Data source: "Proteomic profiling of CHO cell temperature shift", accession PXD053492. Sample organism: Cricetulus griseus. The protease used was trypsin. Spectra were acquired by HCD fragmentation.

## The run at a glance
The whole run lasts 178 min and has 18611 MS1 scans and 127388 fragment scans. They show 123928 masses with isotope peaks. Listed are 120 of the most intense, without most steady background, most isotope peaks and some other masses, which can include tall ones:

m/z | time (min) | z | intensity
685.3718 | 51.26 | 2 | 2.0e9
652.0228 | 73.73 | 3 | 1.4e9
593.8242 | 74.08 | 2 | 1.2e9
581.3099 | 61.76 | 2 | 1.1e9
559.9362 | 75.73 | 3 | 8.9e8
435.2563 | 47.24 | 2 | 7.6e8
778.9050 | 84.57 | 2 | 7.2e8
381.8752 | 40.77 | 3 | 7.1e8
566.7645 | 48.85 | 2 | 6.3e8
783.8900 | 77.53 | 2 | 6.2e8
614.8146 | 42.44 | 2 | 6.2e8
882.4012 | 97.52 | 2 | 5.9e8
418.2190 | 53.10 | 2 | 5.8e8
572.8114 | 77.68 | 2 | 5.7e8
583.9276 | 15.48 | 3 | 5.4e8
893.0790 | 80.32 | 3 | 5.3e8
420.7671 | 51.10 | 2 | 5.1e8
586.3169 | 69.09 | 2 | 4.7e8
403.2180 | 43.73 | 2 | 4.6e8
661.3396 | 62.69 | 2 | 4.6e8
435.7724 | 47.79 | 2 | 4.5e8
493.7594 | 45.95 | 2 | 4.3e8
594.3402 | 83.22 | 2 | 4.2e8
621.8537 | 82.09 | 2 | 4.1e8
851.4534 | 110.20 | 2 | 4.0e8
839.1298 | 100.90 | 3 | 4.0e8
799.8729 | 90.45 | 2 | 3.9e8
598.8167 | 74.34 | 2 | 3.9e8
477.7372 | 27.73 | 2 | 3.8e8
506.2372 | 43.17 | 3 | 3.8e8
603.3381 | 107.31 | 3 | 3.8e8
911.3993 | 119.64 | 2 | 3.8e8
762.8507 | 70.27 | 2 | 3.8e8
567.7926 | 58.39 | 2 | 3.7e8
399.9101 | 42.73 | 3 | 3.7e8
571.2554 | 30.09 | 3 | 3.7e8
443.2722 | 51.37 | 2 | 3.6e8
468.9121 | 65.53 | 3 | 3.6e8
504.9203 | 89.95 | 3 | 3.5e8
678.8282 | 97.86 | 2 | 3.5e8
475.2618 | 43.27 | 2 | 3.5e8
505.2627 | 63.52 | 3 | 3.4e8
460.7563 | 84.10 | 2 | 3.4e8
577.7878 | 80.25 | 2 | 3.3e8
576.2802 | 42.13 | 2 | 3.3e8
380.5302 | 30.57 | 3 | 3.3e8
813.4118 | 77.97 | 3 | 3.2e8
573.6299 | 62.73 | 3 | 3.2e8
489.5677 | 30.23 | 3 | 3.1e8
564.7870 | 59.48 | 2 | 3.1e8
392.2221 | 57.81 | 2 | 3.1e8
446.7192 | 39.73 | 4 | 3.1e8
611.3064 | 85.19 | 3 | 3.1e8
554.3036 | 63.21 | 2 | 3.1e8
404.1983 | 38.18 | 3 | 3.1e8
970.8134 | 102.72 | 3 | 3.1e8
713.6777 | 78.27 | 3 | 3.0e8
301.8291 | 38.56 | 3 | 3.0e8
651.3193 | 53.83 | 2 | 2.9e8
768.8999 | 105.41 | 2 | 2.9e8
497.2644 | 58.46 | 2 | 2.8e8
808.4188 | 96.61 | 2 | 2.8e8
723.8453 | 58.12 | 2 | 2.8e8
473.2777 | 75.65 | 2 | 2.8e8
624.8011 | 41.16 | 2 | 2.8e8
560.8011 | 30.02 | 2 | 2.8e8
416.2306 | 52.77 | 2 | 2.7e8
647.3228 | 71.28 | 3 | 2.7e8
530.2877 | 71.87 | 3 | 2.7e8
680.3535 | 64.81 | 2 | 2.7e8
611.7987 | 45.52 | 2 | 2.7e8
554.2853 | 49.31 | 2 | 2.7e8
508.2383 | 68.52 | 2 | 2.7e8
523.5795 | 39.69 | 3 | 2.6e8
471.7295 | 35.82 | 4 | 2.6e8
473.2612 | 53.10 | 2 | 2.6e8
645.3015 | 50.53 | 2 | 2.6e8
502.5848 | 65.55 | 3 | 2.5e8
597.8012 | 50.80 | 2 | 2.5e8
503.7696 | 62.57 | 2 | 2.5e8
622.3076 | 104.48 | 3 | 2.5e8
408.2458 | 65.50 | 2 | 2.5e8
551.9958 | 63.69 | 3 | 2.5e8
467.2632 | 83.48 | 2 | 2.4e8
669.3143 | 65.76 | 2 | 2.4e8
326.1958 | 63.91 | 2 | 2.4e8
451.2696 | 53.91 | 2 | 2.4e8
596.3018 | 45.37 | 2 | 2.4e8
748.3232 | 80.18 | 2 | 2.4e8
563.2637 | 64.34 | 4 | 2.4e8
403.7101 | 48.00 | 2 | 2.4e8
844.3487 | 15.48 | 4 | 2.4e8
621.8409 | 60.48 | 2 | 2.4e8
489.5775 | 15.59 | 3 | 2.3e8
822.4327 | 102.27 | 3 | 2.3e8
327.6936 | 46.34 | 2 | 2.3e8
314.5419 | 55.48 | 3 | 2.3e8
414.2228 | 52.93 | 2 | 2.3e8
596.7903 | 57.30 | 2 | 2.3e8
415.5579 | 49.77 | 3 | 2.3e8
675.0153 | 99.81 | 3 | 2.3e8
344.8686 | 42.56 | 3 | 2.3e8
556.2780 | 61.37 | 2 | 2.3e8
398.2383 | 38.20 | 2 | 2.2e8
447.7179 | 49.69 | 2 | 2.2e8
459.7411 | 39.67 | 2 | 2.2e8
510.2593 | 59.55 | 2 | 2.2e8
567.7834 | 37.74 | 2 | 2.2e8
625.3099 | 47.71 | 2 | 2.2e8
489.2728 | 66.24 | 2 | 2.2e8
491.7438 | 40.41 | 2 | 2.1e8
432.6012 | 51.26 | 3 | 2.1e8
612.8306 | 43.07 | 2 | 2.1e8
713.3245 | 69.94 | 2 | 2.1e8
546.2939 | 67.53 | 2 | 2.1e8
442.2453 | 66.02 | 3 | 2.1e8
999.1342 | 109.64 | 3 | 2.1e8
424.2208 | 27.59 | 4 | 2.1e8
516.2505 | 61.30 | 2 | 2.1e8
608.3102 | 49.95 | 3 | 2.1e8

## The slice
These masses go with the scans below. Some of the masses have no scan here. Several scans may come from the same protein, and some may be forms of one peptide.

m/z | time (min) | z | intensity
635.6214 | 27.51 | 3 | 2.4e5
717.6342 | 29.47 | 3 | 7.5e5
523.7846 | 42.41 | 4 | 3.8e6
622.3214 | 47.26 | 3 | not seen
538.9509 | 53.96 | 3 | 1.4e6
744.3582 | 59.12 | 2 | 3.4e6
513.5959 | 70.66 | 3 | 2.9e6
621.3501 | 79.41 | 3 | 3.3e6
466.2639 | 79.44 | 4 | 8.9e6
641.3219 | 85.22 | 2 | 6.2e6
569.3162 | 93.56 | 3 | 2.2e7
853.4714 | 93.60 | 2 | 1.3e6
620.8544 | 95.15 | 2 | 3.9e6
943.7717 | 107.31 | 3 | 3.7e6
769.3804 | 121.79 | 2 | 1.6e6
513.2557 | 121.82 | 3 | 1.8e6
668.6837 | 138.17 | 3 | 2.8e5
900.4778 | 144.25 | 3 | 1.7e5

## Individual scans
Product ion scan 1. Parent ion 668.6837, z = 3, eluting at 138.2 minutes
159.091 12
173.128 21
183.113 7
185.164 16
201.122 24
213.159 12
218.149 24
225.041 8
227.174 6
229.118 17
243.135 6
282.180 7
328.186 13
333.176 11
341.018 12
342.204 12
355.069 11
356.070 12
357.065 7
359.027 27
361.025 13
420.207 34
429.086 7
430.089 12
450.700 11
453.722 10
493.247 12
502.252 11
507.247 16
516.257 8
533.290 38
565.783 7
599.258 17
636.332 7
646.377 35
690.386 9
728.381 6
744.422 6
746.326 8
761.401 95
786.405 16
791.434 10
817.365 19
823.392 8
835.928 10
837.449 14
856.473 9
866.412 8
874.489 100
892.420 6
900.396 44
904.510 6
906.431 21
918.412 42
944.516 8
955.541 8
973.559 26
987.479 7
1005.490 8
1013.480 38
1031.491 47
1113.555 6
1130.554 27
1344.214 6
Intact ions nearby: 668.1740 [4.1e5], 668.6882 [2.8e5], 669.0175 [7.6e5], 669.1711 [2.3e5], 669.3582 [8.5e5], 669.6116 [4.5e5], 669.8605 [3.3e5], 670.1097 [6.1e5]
Fragment assignments:
y2 +AK: 218.149
y3 +D: 333.176
y4 +S: 420.207
y5 +L: 533.290
y6 +I: 646.377
y7 +D: 761.401
y8 +I: 874.489
y9 +V: 973.559
b5: 599.258
b6 +F: 746.326
b7 +A: 817.365
b8 +T: 918.412
b9 +L: 1031.491
b9^2+: 516.257
b10 +V: 1130.554
b10^2+: 565.783
y2-17: 201.122
y8-18: 856.473
y9-18: 955.541
b8-18: 900.396
b8-18^2+: 450.700
b9-18: 1013.480
b9-18^2+: 507.247
int LV-28: 185.164
int LV: 213.159
int IL: 227.174
int ID: 229.118
int VID: 328.186
int IDI: 342.204
Assignment: FNAHEFATLVIDILSDAK
Confidence: 99%
Runners-up: none in contention

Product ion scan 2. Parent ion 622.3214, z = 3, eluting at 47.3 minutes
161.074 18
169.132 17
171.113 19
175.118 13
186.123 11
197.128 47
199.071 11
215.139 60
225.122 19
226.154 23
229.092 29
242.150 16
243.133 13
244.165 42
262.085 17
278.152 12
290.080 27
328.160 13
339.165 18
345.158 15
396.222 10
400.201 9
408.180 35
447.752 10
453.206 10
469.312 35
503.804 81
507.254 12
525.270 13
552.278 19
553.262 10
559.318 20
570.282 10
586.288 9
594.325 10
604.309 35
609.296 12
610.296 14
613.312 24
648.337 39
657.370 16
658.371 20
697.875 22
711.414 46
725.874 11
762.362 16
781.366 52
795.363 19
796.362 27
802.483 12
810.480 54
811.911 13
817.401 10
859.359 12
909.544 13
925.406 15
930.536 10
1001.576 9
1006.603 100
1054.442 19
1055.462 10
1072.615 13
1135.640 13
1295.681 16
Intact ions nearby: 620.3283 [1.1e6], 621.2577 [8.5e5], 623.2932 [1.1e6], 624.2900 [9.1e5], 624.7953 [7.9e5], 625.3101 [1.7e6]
Fragment assignments:
y2 +PK: 244.165
y4 +PK: 469.312
y6 +NQ: 711.414
y7 +V: 810.480
y8 +V: 909.544
y9 +P: 1006.603
y9^2+: 503.804
y10 +E: 1135.640
y11 +C(+57.02): 1295.681
y11^2+: 648.337
y12^2+ +V: 697.875
y14^2+ +NN: 811.911
b2 +EL: 243.133
b5 +NNV: 570.282
b7 +C(+57.02)E: 859.359
y2-18: 226.154
y10-18^2+: 559.318
b2-18: 225.122
b3-18: 339.165
b4-18: 453.206
b5-18: 552.278
b5-17: 553.262
a2: 215.139
int PV-28: 169.132
int PV: 197.128
int NN: 229.092
int C(+57.02)E-28: 262.085
int C(+57.02)E: 290.080
int NNV: 328.160
Assignment: ELNNVC(+57.02)EPVVNQPKPK
Confidence: 99%
Runners-up: none in contention

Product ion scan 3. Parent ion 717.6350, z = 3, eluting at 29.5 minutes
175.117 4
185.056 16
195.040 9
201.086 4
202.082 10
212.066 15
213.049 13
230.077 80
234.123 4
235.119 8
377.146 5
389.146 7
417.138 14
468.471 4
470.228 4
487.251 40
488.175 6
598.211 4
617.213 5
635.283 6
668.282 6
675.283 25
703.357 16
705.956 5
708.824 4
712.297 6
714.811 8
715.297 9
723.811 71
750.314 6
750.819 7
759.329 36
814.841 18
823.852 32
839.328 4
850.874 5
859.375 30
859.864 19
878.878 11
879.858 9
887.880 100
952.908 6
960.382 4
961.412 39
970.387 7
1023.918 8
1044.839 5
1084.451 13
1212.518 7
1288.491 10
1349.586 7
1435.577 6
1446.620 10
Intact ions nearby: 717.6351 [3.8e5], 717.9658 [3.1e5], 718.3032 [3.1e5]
Fragment assignments:
y4: 487.251
y8: 970.387
y9 +N: 1084.451
y10 +Q: 1212.518
y11 +H: 1349.586
y11^2+: 675.283
y12 +P: 1446.620
y12^2+: 723.811
y13^2+ +A: 759.329
y14^2+ +E: 823.852
y15^2+ +A: 859.375
y16^2+ +G: 887.880
y17^2+ +F: 961.412
b2 +DN: 230.077
b3 +F: 377.146
y4-17: 470.228
y12-18^2+: 714.811
y12-17^2+: 715.297
y13-18^2+: 750.314
y13-17^2+: 750.819
y14-18^2+: 814.841
y15-17^2+: 850.874
y16-18^2+: 878.878
y17-17^2+: 952.908
b2-18: 212.066
b2-17: 213.049
b4-17: 417.138
b5-17: 488.175
b6-17: 617.213
a2: 202.082
int AE: 201.086
int PH: 235.119
Assignment: DNFGAEAPHQNGEC(+57.02)HPNEK
Confidence: 99%
Runners-up: none in contention

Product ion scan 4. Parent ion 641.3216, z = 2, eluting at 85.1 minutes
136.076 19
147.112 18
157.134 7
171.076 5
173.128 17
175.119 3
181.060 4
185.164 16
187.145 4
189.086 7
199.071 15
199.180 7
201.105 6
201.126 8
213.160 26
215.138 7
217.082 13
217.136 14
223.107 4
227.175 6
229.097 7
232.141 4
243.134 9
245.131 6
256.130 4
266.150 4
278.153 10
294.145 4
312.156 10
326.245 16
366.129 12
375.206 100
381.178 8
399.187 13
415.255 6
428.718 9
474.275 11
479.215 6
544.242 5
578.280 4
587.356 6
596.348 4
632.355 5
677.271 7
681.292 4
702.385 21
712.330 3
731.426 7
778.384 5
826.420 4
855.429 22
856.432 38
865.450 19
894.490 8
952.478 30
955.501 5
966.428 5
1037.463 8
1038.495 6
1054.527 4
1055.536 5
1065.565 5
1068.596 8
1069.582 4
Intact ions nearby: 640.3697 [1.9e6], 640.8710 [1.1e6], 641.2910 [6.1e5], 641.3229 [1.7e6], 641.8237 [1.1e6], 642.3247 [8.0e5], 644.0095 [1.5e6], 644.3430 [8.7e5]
Fragment assignments:
y1 +K: 147.112
y2 +M: 278.153
y3 +P: 375.206
y4 +V: 474.275
y5 +L: 587.356
y6 +D: 702.385
y7 +Y: 865.450
y8 +S: 952.478
y9 +L: 1065.565
b2 +ES: 217.082
b2-18: 199.071
b3-18: 312.156
b4-18: 399.187
b6-18: 677.271
a2: 189.086
int LV-28: 185.164
int LV: 213.160
int SYD: 366.129
int LSYD: 479.215
imm Y: 136.076
Assignment: ESLSYDLVPMK
Confidence: 99%
Runners-up: none in contention

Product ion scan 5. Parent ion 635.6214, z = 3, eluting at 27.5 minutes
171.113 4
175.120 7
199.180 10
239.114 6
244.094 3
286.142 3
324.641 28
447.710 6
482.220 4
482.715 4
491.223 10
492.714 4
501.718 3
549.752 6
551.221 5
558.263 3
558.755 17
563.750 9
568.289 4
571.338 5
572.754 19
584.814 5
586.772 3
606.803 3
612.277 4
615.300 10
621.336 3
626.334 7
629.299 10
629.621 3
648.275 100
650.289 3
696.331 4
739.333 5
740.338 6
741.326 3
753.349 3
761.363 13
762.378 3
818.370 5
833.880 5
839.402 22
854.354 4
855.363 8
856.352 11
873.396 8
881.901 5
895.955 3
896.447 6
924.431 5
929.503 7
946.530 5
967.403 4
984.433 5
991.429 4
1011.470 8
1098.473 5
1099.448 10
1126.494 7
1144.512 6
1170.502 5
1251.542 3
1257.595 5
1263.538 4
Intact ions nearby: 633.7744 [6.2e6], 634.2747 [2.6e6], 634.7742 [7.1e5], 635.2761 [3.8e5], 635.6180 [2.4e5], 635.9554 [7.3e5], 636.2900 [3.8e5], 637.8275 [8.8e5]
Fragment assignments:
y1 +R: 175.120
y4 +C(+57.02)SE: 551.221
y5 +P: 648.275
y5^2+: 324.641
y6 +I: 761.363
y7 +Y: 924.431
y8 +S: 1011.470
y9 +D: 1126.494
y9^2+: 563.750
y10 +H: 1263.538
y11^2+ +K: 696.331
y12^2+ +N: 753.349
y14^2+ +QE: 881.901
b8^2+: 447.710
b9^2+ +S: 491.223
b10 +Y: 1144.512
b10^2+: 572.754
b11 +I: 1257.595
b11^2+: 629.299
y14-17^2+: 873.396
b9-18^2+: 482.220
b9-17^2+: 482.715
precursor-18^3+: 629.621
int EN: 244.094
Assignment: AAQENKHDSYIPC(+57.02)SER
Confidence: 99%
Runners-up: none in contention

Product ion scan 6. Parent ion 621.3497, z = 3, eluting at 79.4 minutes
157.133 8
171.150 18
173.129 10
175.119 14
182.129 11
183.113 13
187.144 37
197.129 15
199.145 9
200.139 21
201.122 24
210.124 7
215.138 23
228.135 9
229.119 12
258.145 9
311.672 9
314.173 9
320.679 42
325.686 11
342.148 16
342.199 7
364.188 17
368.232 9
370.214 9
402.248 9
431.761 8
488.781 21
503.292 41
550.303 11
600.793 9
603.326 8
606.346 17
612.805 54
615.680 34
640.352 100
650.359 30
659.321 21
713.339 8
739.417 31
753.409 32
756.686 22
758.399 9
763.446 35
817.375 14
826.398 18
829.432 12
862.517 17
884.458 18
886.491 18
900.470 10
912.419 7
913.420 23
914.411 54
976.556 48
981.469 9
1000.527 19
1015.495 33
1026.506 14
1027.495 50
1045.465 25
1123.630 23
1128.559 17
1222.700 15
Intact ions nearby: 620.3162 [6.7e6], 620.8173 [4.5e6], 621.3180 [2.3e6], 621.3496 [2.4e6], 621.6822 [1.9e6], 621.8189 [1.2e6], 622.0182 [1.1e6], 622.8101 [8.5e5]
Fragment assignments:
y1 +R: 175.119
y3 +NL: 402.248
y4 +T: 503.292
y5 +H: 640.352
y5^2+: 320.679
y6 +V: 739.417
y6^2+: 370.214
y7 +F: 886.491
y8 +N: 1000.527
y9^2+ +V: 550.303
b6: 650.359
b6^2+: 325.686
b7 +I: 763.446
b8 +V: 862.517
b8^2+: 431.761
b9 +N: 976.556
b9^2+: 488.781
b10 +F: 1123.630
b11 +V: 1222.700
y5-18^2+: 311.672
precursor-17^3+: 615.680
int DI-28: 201.122
int DI: 229.119
Assignment: APIRPDIVNFVHTNLR
Confidence: 99%
Runners-up: none in contention
Probable second peptide in the scan: QVMMFSATLSK/2 at m/z 621.81, with b2 228.135, y6 606.346, y7 753.409, y8 884.458, y9 1015.495

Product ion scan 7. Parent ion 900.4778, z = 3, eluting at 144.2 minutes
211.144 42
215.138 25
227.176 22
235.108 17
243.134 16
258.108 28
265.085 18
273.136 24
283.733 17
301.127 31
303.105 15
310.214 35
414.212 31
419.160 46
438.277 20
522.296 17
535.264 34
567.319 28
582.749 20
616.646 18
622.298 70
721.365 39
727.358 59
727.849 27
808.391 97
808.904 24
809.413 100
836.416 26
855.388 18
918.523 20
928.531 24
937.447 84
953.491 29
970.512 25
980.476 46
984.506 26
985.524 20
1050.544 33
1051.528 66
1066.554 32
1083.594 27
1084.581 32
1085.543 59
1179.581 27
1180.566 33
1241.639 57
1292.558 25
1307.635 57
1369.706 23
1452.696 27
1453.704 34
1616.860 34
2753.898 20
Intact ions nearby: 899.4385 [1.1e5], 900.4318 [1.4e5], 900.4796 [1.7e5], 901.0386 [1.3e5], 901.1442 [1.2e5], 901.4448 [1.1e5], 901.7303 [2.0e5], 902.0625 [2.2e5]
Fragment assignments:
y4: 535.264
y5 +S: 622.298
y6 +V: 721.365
y7 +S: 808.391
y8 +E: 937.447
y9 +I: 1050.544
y10 +E: 1179.581
y11 +Q: 1307.635
y14 +PLV: 1616.860
y14^2+: 808.904
b2 +NW: 301.127
b3 +I: 414.212
b8: 984.506
b9 +V: 1083.594
b9-17: 1066.554
a2: 273.136
int LVP: 310.214
Assignment: NWINETILVPLVQEIESVSTQMR
Confidence: 90%
Runners-up: none in contention

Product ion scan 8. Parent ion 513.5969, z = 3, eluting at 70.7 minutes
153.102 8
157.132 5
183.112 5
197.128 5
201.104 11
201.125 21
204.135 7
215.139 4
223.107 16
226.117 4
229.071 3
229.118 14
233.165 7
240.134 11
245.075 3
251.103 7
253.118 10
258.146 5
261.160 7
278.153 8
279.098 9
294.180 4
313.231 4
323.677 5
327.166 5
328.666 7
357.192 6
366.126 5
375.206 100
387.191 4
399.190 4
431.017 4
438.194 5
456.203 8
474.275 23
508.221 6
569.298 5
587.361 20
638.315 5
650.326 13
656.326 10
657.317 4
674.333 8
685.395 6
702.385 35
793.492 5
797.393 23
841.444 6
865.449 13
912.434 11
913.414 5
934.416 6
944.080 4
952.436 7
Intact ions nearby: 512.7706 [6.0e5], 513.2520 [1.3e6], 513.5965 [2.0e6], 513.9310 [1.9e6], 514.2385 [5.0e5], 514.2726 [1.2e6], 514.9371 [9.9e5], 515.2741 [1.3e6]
Against scan 4, this peptide measures about 257.14 Da heavier. Shared peaks include scan 4's y2, y3, y4, y5, y6 and y7.
Fragment assignments:
y2 +MK: 278.153
y3 +P: 375.206
y4 +V: 474.275
y5 +L: 587.361
y5^2+: 294.180
y6 +D: 702.385
y7 +Y: 865.449
b2 +EK: 258.146
b3 +E: 387.191
b6 +SLS: 674.333
b8 +YD: 952.436
b2-18: 240.134
b4-18: 456.203
b5-18: 569.298
b6-18: 656.326
b6-17: 657.317
b6-18^2+: 328.666
b8-18: 934.416
int SL-18: 183.112
int VP: 197.128
int SL: 201.125
int SY-28: 223.107
int DL: 229.118
int SY: 251.103
int YD: 279.098
Assignment: EKESLSYDLVPMK
Confidence: 99%
Runners-up: none in contention

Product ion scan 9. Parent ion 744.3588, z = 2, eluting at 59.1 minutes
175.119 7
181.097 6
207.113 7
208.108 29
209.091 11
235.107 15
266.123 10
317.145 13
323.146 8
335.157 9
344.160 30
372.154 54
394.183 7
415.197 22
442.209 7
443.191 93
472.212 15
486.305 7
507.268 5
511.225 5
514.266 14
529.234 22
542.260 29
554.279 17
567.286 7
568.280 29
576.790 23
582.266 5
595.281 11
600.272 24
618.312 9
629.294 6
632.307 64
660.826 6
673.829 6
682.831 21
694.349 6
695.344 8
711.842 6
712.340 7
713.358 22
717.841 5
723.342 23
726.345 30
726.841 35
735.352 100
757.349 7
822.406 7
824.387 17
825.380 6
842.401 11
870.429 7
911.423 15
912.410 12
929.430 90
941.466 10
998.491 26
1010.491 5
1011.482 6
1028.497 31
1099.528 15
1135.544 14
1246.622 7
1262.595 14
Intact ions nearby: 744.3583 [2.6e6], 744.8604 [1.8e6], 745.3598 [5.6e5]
Fragment assignments:
y3 +QTS: 335.157
y4 +H: 472.212
y5 +G: 529.234
y6 +A: 600.272
y7 +L: 713.358
y8 +E: 842.401
y9 +S: 929.430
y10 +V: 1028.497
y11 +A: 1099.528
y12 +Y: 1262.595
y3-18: 317.145
y5-18: 511.225
y6-18: 582.266
y7-18: 695.344
y8-18: 824.387
y8-17: 825.380
y9-18: 911.423
y9-17: 912.410
y10-18: 1010.491
y10-17: 1011.482
b2-18: 208.108
b2-17: 209.091
b3-17: 372.154
b4-18: 442.209
b4-17: 443.191
b5-17: 542.260
b6-17: 629.294
b7-18: 757.349
b8-18: 870.429
b9-18: 941.466
b10-18: 998.491
b11-18: 1135.544
b11-18^2+: 568.280
b12-18^2+: 632.307
b13-18^2+: 682.831
precursor-18^2+: 735.352
int YA-28: 207.113
int YA: 235.107
int HQ: 266.123
int GHQ: 323.146
int AGHQ: 394.183
Assignment: QPYAVSELAGHQTS
Confidence: 99%
Runners-up: none in contention

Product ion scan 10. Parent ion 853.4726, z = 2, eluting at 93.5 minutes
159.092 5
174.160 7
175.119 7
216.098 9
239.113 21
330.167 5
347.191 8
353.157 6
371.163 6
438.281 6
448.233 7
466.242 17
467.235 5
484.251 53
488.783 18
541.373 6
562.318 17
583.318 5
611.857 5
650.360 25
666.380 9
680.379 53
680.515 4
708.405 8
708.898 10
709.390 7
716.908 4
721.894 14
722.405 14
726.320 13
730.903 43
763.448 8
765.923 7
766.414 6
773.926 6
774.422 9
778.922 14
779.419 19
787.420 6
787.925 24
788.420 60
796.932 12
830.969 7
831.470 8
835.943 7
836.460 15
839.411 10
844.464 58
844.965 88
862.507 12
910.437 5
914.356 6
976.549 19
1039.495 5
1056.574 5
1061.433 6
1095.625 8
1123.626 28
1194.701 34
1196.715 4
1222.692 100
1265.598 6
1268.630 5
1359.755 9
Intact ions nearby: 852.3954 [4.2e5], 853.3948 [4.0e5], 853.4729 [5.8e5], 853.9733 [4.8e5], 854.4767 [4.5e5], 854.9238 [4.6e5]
Against scan 6, the neutral mass is about 156.10 Da lighter. The peaks in common include scan 6's b6, b7, b8, b9, b9^2+, b10 and b11. Shifted by that mass: that scan's y4 to 347.191 (y3 here), y5 to 484.251 (y4 here), y6 to 583.318 (y5 here).
Fragment assignments:
y3 +TNL: 347.191
y4 +H: 484.251
y5 +V: 583.318
y9: 1056.574
b4: 438.281
b6 +PD: 650.360
b7 +I: 763.448
b8 +V: 862.507
b9 +N: 976.549
b9^2+: 488.783
b10 +F: 1123.626
b10^2+: 562.318
b11 +V: 1222.692
b11^2+: 611.857
b12 +H: 1359.755
b12^2+: 680.379
b13^2+ +T: 730.903
b14^2+ +N: 787.925
y3-17: 330.167
y4-18: 466.242
b13-18^2+: 721.894
b14-18^2+: 778.922
b14-17^2+: 779.419
a10: 1095.625
a11: 1194.701
precursor-18^2+: 844.464
precursor-17^2+: 844.965
int TN: 216.098
int HT: 239.113
int HTN: 353.157
Assignment: APIRPDIVNFVHTNL
Confidence: 99%
Runners-up: none in contention

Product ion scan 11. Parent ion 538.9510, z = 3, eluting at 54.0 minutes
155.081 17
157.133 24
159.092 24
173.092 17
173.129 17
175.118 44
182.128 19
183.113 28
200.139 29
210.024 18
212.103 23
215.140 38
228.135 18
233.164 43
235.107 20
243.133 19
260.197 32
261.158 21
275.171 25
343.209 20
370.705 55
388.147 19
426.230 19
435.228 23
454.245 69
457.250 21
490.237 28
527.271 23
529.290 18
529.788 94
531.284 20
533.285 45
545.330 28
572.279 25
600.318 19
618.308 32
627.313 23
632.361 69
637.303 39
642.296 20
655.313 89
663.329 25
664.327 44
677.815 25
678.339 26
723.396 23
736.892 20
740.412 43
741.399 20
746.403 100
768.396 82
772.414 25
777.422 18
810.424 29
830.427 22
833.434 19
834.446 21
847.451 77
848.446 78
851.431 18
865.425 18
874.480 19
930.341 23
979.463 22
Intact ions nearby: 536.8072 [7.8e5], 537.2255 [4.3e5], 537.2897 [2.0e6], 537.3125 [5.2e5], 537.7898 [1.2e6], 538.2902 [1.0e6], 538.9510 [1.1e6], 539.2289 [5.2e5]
Fragment assignments:
y2 +LK: 260.197
y5 +ADV: 545.330
y6 +S: 632.361
y7 +N: 746.403
y8 +T: 847.451
y14^2+: 736.892
y15^2+ +A: 772.414
b7: 655.313
b8 +L: 768.396
b9^2+ +T: 435.228
b14^2+: 678.339
y8-17: 830.427
b7-18: 637.303
b9-18: 851.431
b9-18^2+: 426.230
precursor-17^3+: 533.285
int NSAD: 388.147
Assignment: AADRGPSLTNSADVLK
Confidence: 99%
Runners-up: none in contention

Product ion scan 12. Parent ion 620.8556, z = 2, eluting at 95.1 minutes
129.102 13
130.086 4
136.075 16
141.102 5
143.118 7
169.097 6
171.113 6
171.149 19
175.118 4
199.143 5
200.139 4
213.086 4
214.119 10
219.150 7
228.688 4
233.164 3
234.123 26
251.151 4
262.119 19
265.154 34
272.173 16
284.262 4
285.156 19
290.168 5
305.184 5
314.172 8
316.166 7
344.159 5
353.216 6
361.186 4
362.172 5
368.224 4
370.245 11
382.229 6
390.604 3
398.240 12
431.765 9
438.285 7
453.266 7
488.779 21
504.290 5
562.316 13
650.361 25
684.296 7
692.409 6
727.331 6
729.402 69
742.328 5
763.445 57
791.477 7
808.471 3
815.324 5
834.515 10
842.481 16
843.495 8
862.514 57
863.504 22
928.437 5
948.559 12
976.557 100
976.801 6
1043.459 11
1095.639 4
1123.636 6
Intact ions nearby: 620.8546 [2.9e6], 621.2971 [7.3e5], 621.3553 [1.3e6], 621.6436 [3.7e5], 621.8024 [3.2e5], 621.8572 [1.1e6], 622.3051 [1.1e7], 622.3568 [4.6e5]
Against scan 10, the neutral mass is about 465.23 Da lighter. Recurring here: that scan's b4, b6, b7, b8, b9, b9^2+ and b10^2+.
Fragment assignments:
y2 +FV: 265.154
b2 +AP: 169.097
b4 +IR: 438.285
b6 +PD: 650.361
b7 +I: 763.445
b7^2+: 382.229
b8 +V: 862.514
b8^2+: 431.765
b9 +N: 976.557
b9^2+: 488.779
b10^2+ +F: 562.316
y3-18: 361.186
y3-17: 362.172
a2: 141.102
a8: 834.515
a9: 948.559
int PD: 213.086
int VN: 214.119
int NF-28: 234.123
int NF: 262.119
int PIRPDI: 692.409
Assignment: APIRPDIVNFV
Confidence: 99%
Runners-up: none in contention

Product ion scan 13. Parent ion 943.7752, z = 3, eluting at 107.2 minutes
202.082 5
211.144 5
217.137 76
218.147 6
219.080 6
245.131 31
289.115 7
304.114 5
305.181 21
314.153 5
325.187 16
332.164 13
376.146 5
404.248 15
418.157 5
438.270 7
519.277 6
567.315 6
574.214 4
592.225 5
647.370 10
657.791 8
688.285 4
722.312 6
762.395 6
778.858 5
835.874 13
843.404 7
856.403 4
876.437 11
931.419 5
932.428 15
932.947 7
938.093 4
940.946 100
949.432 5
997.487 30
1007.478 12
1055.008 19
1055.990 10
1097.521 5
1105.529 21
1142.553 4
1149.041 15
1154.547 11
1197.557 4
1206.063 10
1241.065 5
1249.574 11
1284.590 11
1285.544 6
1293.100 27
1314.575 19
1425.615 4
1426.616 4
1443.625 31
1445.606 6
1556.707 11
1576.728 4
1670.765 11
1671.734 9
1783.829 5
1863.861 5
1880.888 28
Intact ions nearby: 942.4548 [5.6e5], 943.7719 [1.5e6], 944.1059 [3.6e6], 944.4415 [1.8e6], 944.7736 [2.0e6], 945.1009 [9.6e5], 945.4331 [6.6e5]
Fragment assignments:
y2 +AK: 218.147
y3 +S: 305.181
y4 +V: 404.248
y5 +D: 519.277
y6 +K: 647.370
y7 +D: 762.395
y8 +N: 876.437
y9 +M: 1007.478
y10 +F: 1154.547
y11 +C(+57.02): 1314.575
y11^2+: 657.791
y12 +E: 1443.625
y12^2+: 722.312
y13 +I: 1556.707
y13^2+: 778.858
y14 +N: 1670.765
y14^2+: 835.874
y15 +L: 1783.829
y16 +P: 1880.888
y16^2+: 940.946
y17^2+ +L: 997.487
y18^2+ +D: 1055.008
y19^2+ +T: 1105.529
y20^2+ +S: 1149.041
y21^2+ +N: 1206.063
y22^2+ +S: 1249.574
y23^2+ +S: 1293.100
b2 +LM: 245.131
b3 +S: 332.164
b9: 949.432
y12-18: 1425.615
y12-17: 1426.616
y16-17: 1863.861
y16-17^2+: 932.428
y21-17^2+: 1197.557
y22-17^2+: 1241.065
y23-17^2+: 1284.590
b3-18: 314.153
b9-18: 931.419
b11-17: 1142.553
a2: 217.137
precursor-17^3+: 938.093
int SN: 202.082
int LP: 211.144
int MS: 219.080
int SSN: 289.115
int STD: 304.114
int PLN: 325.187
int SSNS: 376.146
int NSTD: 418.157
int LPLN: 438.270
int PLNIE: 567.315
Assignment: LMSSNSTDLPLNIEC(+57.02)FMNDKDVSAK
Confidence: 99%
Runners-up: none in contention

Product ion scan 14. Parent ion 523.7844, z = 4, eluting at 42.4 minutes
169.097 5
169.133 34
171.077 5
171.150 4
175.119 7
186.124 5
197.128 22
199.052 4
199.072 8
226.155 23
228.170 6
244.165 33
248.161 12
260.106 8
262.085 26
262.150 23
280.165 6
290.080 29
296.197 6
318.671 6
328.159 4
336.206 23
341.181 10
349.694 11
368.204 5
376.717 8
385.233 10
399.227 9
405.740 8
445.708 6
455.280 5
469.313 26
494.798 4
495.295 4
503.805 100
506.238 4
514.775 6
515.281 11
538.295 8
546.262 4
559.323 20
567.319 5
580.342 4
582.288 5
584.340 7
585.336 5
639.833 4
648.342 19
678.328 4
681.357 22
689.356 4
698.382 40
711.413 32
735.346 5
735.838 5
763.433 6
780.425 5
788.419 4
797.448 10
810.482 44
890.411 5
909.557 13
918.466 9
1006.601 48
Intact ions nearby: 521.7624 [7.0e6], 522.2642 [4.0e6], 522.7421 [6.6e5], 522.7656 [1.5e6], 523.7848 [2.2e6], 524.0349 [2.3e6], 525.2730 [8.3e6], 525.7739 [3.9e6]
Against scan 2, this peptide measures about 227.17 Da heavier. The peaks in common include that scan's y2, y4, y6, y7, y8, y9, y9^2+ and y11^2+. Shifted by that mass: scan 2's b5 to 797.448 (b7 here).
Fragment assignments:
y2 +PK: 244.165
y4 +PK: 469.313
y6 +NQ: 711.413
y7 +V: 810.482
y7^2+: 405.740
y8 +V: 909.557
y8^2+: 455.280
y9 +P: 1006.601
y9^2+: 503.805
y9^3+: 336.206
y11^2+ +C(+57.02)E: 648.342
b2 +VK: 228.170
b5 +ELN: 584.340
b6 +N: 698.382
b6^2+: 349.694
b7 +V: 797.448
b7^2+: 399.227
y2-18: 226.155
y5-17: 580.342
y9-17^2+: 495.295
y10-18^2+: 559.323
y11-17^2+: 639.833
y12-17^2+: 689.356
b6-17: 681.357
b6-17^2+: 341.181
b7-17: 780.425
int PV-28: 169.133
int PV: 197.128
int VC(+57.02): 260.106
int C(+57.02)E-28: 262.085
int C(+57.02)E: 290.080
int PVV: 296.197
int NNV: 328.159
int PVVNQ: 538.295
Assignment: VKELNNVC(+57.02)EPVVNQPKPK
Confidence: 99%
Runners-up: none in contention

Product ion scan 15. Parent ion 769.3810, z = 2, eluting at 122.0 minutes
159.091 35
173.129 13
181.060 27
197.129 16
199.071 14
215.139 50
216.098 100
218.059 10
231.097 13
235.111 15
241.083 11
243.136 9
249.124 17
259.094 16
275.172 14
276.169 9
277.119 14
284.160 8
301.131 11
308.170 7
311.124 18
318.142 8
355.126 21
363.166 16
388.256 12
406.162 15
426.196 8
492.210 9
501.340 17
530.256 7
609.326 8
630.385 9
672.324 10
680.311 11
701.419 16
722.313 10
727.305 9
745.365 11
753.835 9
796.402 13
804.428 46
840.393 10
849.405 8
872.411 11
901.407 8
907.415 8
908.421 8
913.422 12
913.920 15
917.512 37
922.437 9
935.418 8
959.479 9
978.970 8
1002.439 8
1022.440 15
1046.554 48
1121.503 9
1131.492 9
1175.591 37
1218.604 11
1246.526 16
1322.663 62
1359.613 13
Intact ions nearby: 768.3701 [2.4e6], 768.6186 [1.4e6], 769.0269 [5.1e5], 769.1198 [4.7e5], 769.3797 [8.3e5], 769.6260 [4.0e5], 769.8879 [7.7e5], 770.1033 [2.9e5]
Fragment assignments:
y2 +QK: 275.172
y3 +L: 388.256
y4 +L: 501.340
y5 +E: 630.385
y6 +A: 701.419
y7 +C: 804.428
y8 +L: 917.512
y9 +E: 1046.554
y10 +E: 1175.591
y11 +F: 1322.663
b2 +SQ: 216.098
b3 +F: 363.166
b4 +E: 492.210
b2-17: 199.071
int EL-28: 215.139
int EE-28: 231.097
int EE-18: 241.083
int EL: 243.136
int FE-28: 249.124
int EE: 259.094
int FE: 277.119
int FEE: 406.162
Assignment: SQFEELCAELLQK
Confidence: 99%
Runners-up: none in contention

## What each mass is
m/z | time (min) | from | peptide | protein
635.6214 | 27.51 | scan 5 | AAQENKHDSYIPC(+57.02)SER | Git2
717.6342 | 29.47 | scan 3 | DNFGAEAPHQNGEC(+57.02)HPNEK | HSPH1
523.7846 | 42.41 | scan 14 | VKELNNVC(+57.02)EPVVNQPKPK | HSPH1
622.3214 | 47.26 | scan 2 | ELNNVC(+57.02)EPVVNQPKPK | HSPH1
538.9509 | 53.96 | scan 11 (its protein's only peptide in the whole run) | AADRGPSLTNSADVLK | Polr3g (rests on one peptide)
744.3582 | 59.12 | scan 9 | QPYAVSELAGHQTS | Rpl4
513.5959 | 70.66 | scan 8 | EKESLSYDLVPMK | HSPH1
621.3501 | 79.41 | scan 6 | APIRPDIVNFVHTNLR | Rpl4
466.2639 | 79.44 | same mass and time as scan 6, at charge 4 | APIRPDIVNFVHTNLR | Rpl4
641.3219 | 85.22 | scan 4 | ESLSYDLVPMK | HSPH1
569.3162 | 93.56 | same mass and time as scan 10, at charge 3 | APIRPDIVNFVHTNL | Rpl4
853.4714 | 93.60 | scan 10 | APIRPDIVNFVHTNL | Rpl4
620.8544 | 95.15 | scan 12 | APIRPDIVNFV | Rpl4
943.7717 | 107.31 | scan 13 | LMSSNSTDLPLNIEC(+57.02)FMNDKDVSAK | HSPH1
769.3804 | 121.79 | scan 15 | SQFEELCAELLQK | HSPH1
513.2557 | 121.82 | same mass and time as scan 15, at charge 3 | SQFEELCAELLQK | HSPH1
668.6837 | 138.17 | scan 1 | FNAHEFATLVIDILSDAK | Git2
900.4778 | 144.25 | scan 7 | NWINETILVPLVQEIESVSTQMR | Tmem209

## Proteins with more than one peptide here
- Scans 1 and 5: 2 peptides of ARF GTPase-activating protein GIT2 isoform X11 (Git2, A0A9J7FYN1). These scans cover residues 337-354 and 661-676 of its 760 residues.
- Scans 2, 3, 4, 8, 13, 14 and 15: 7 peptides of Heat shock protein 105 kDa (HSPH1, Q60446). These scans cover residues 83-95, 276-300, 304-316, 790-807 and 832-850 of its 858 residues.
- Scans 6, 9, 10 and 12: 4 peptides of Large ribosomal subunit protein uL4 (Rpl4, A0A9J7FZF7). These scans cover residues 30-45 and 50-63 of its 423 residues.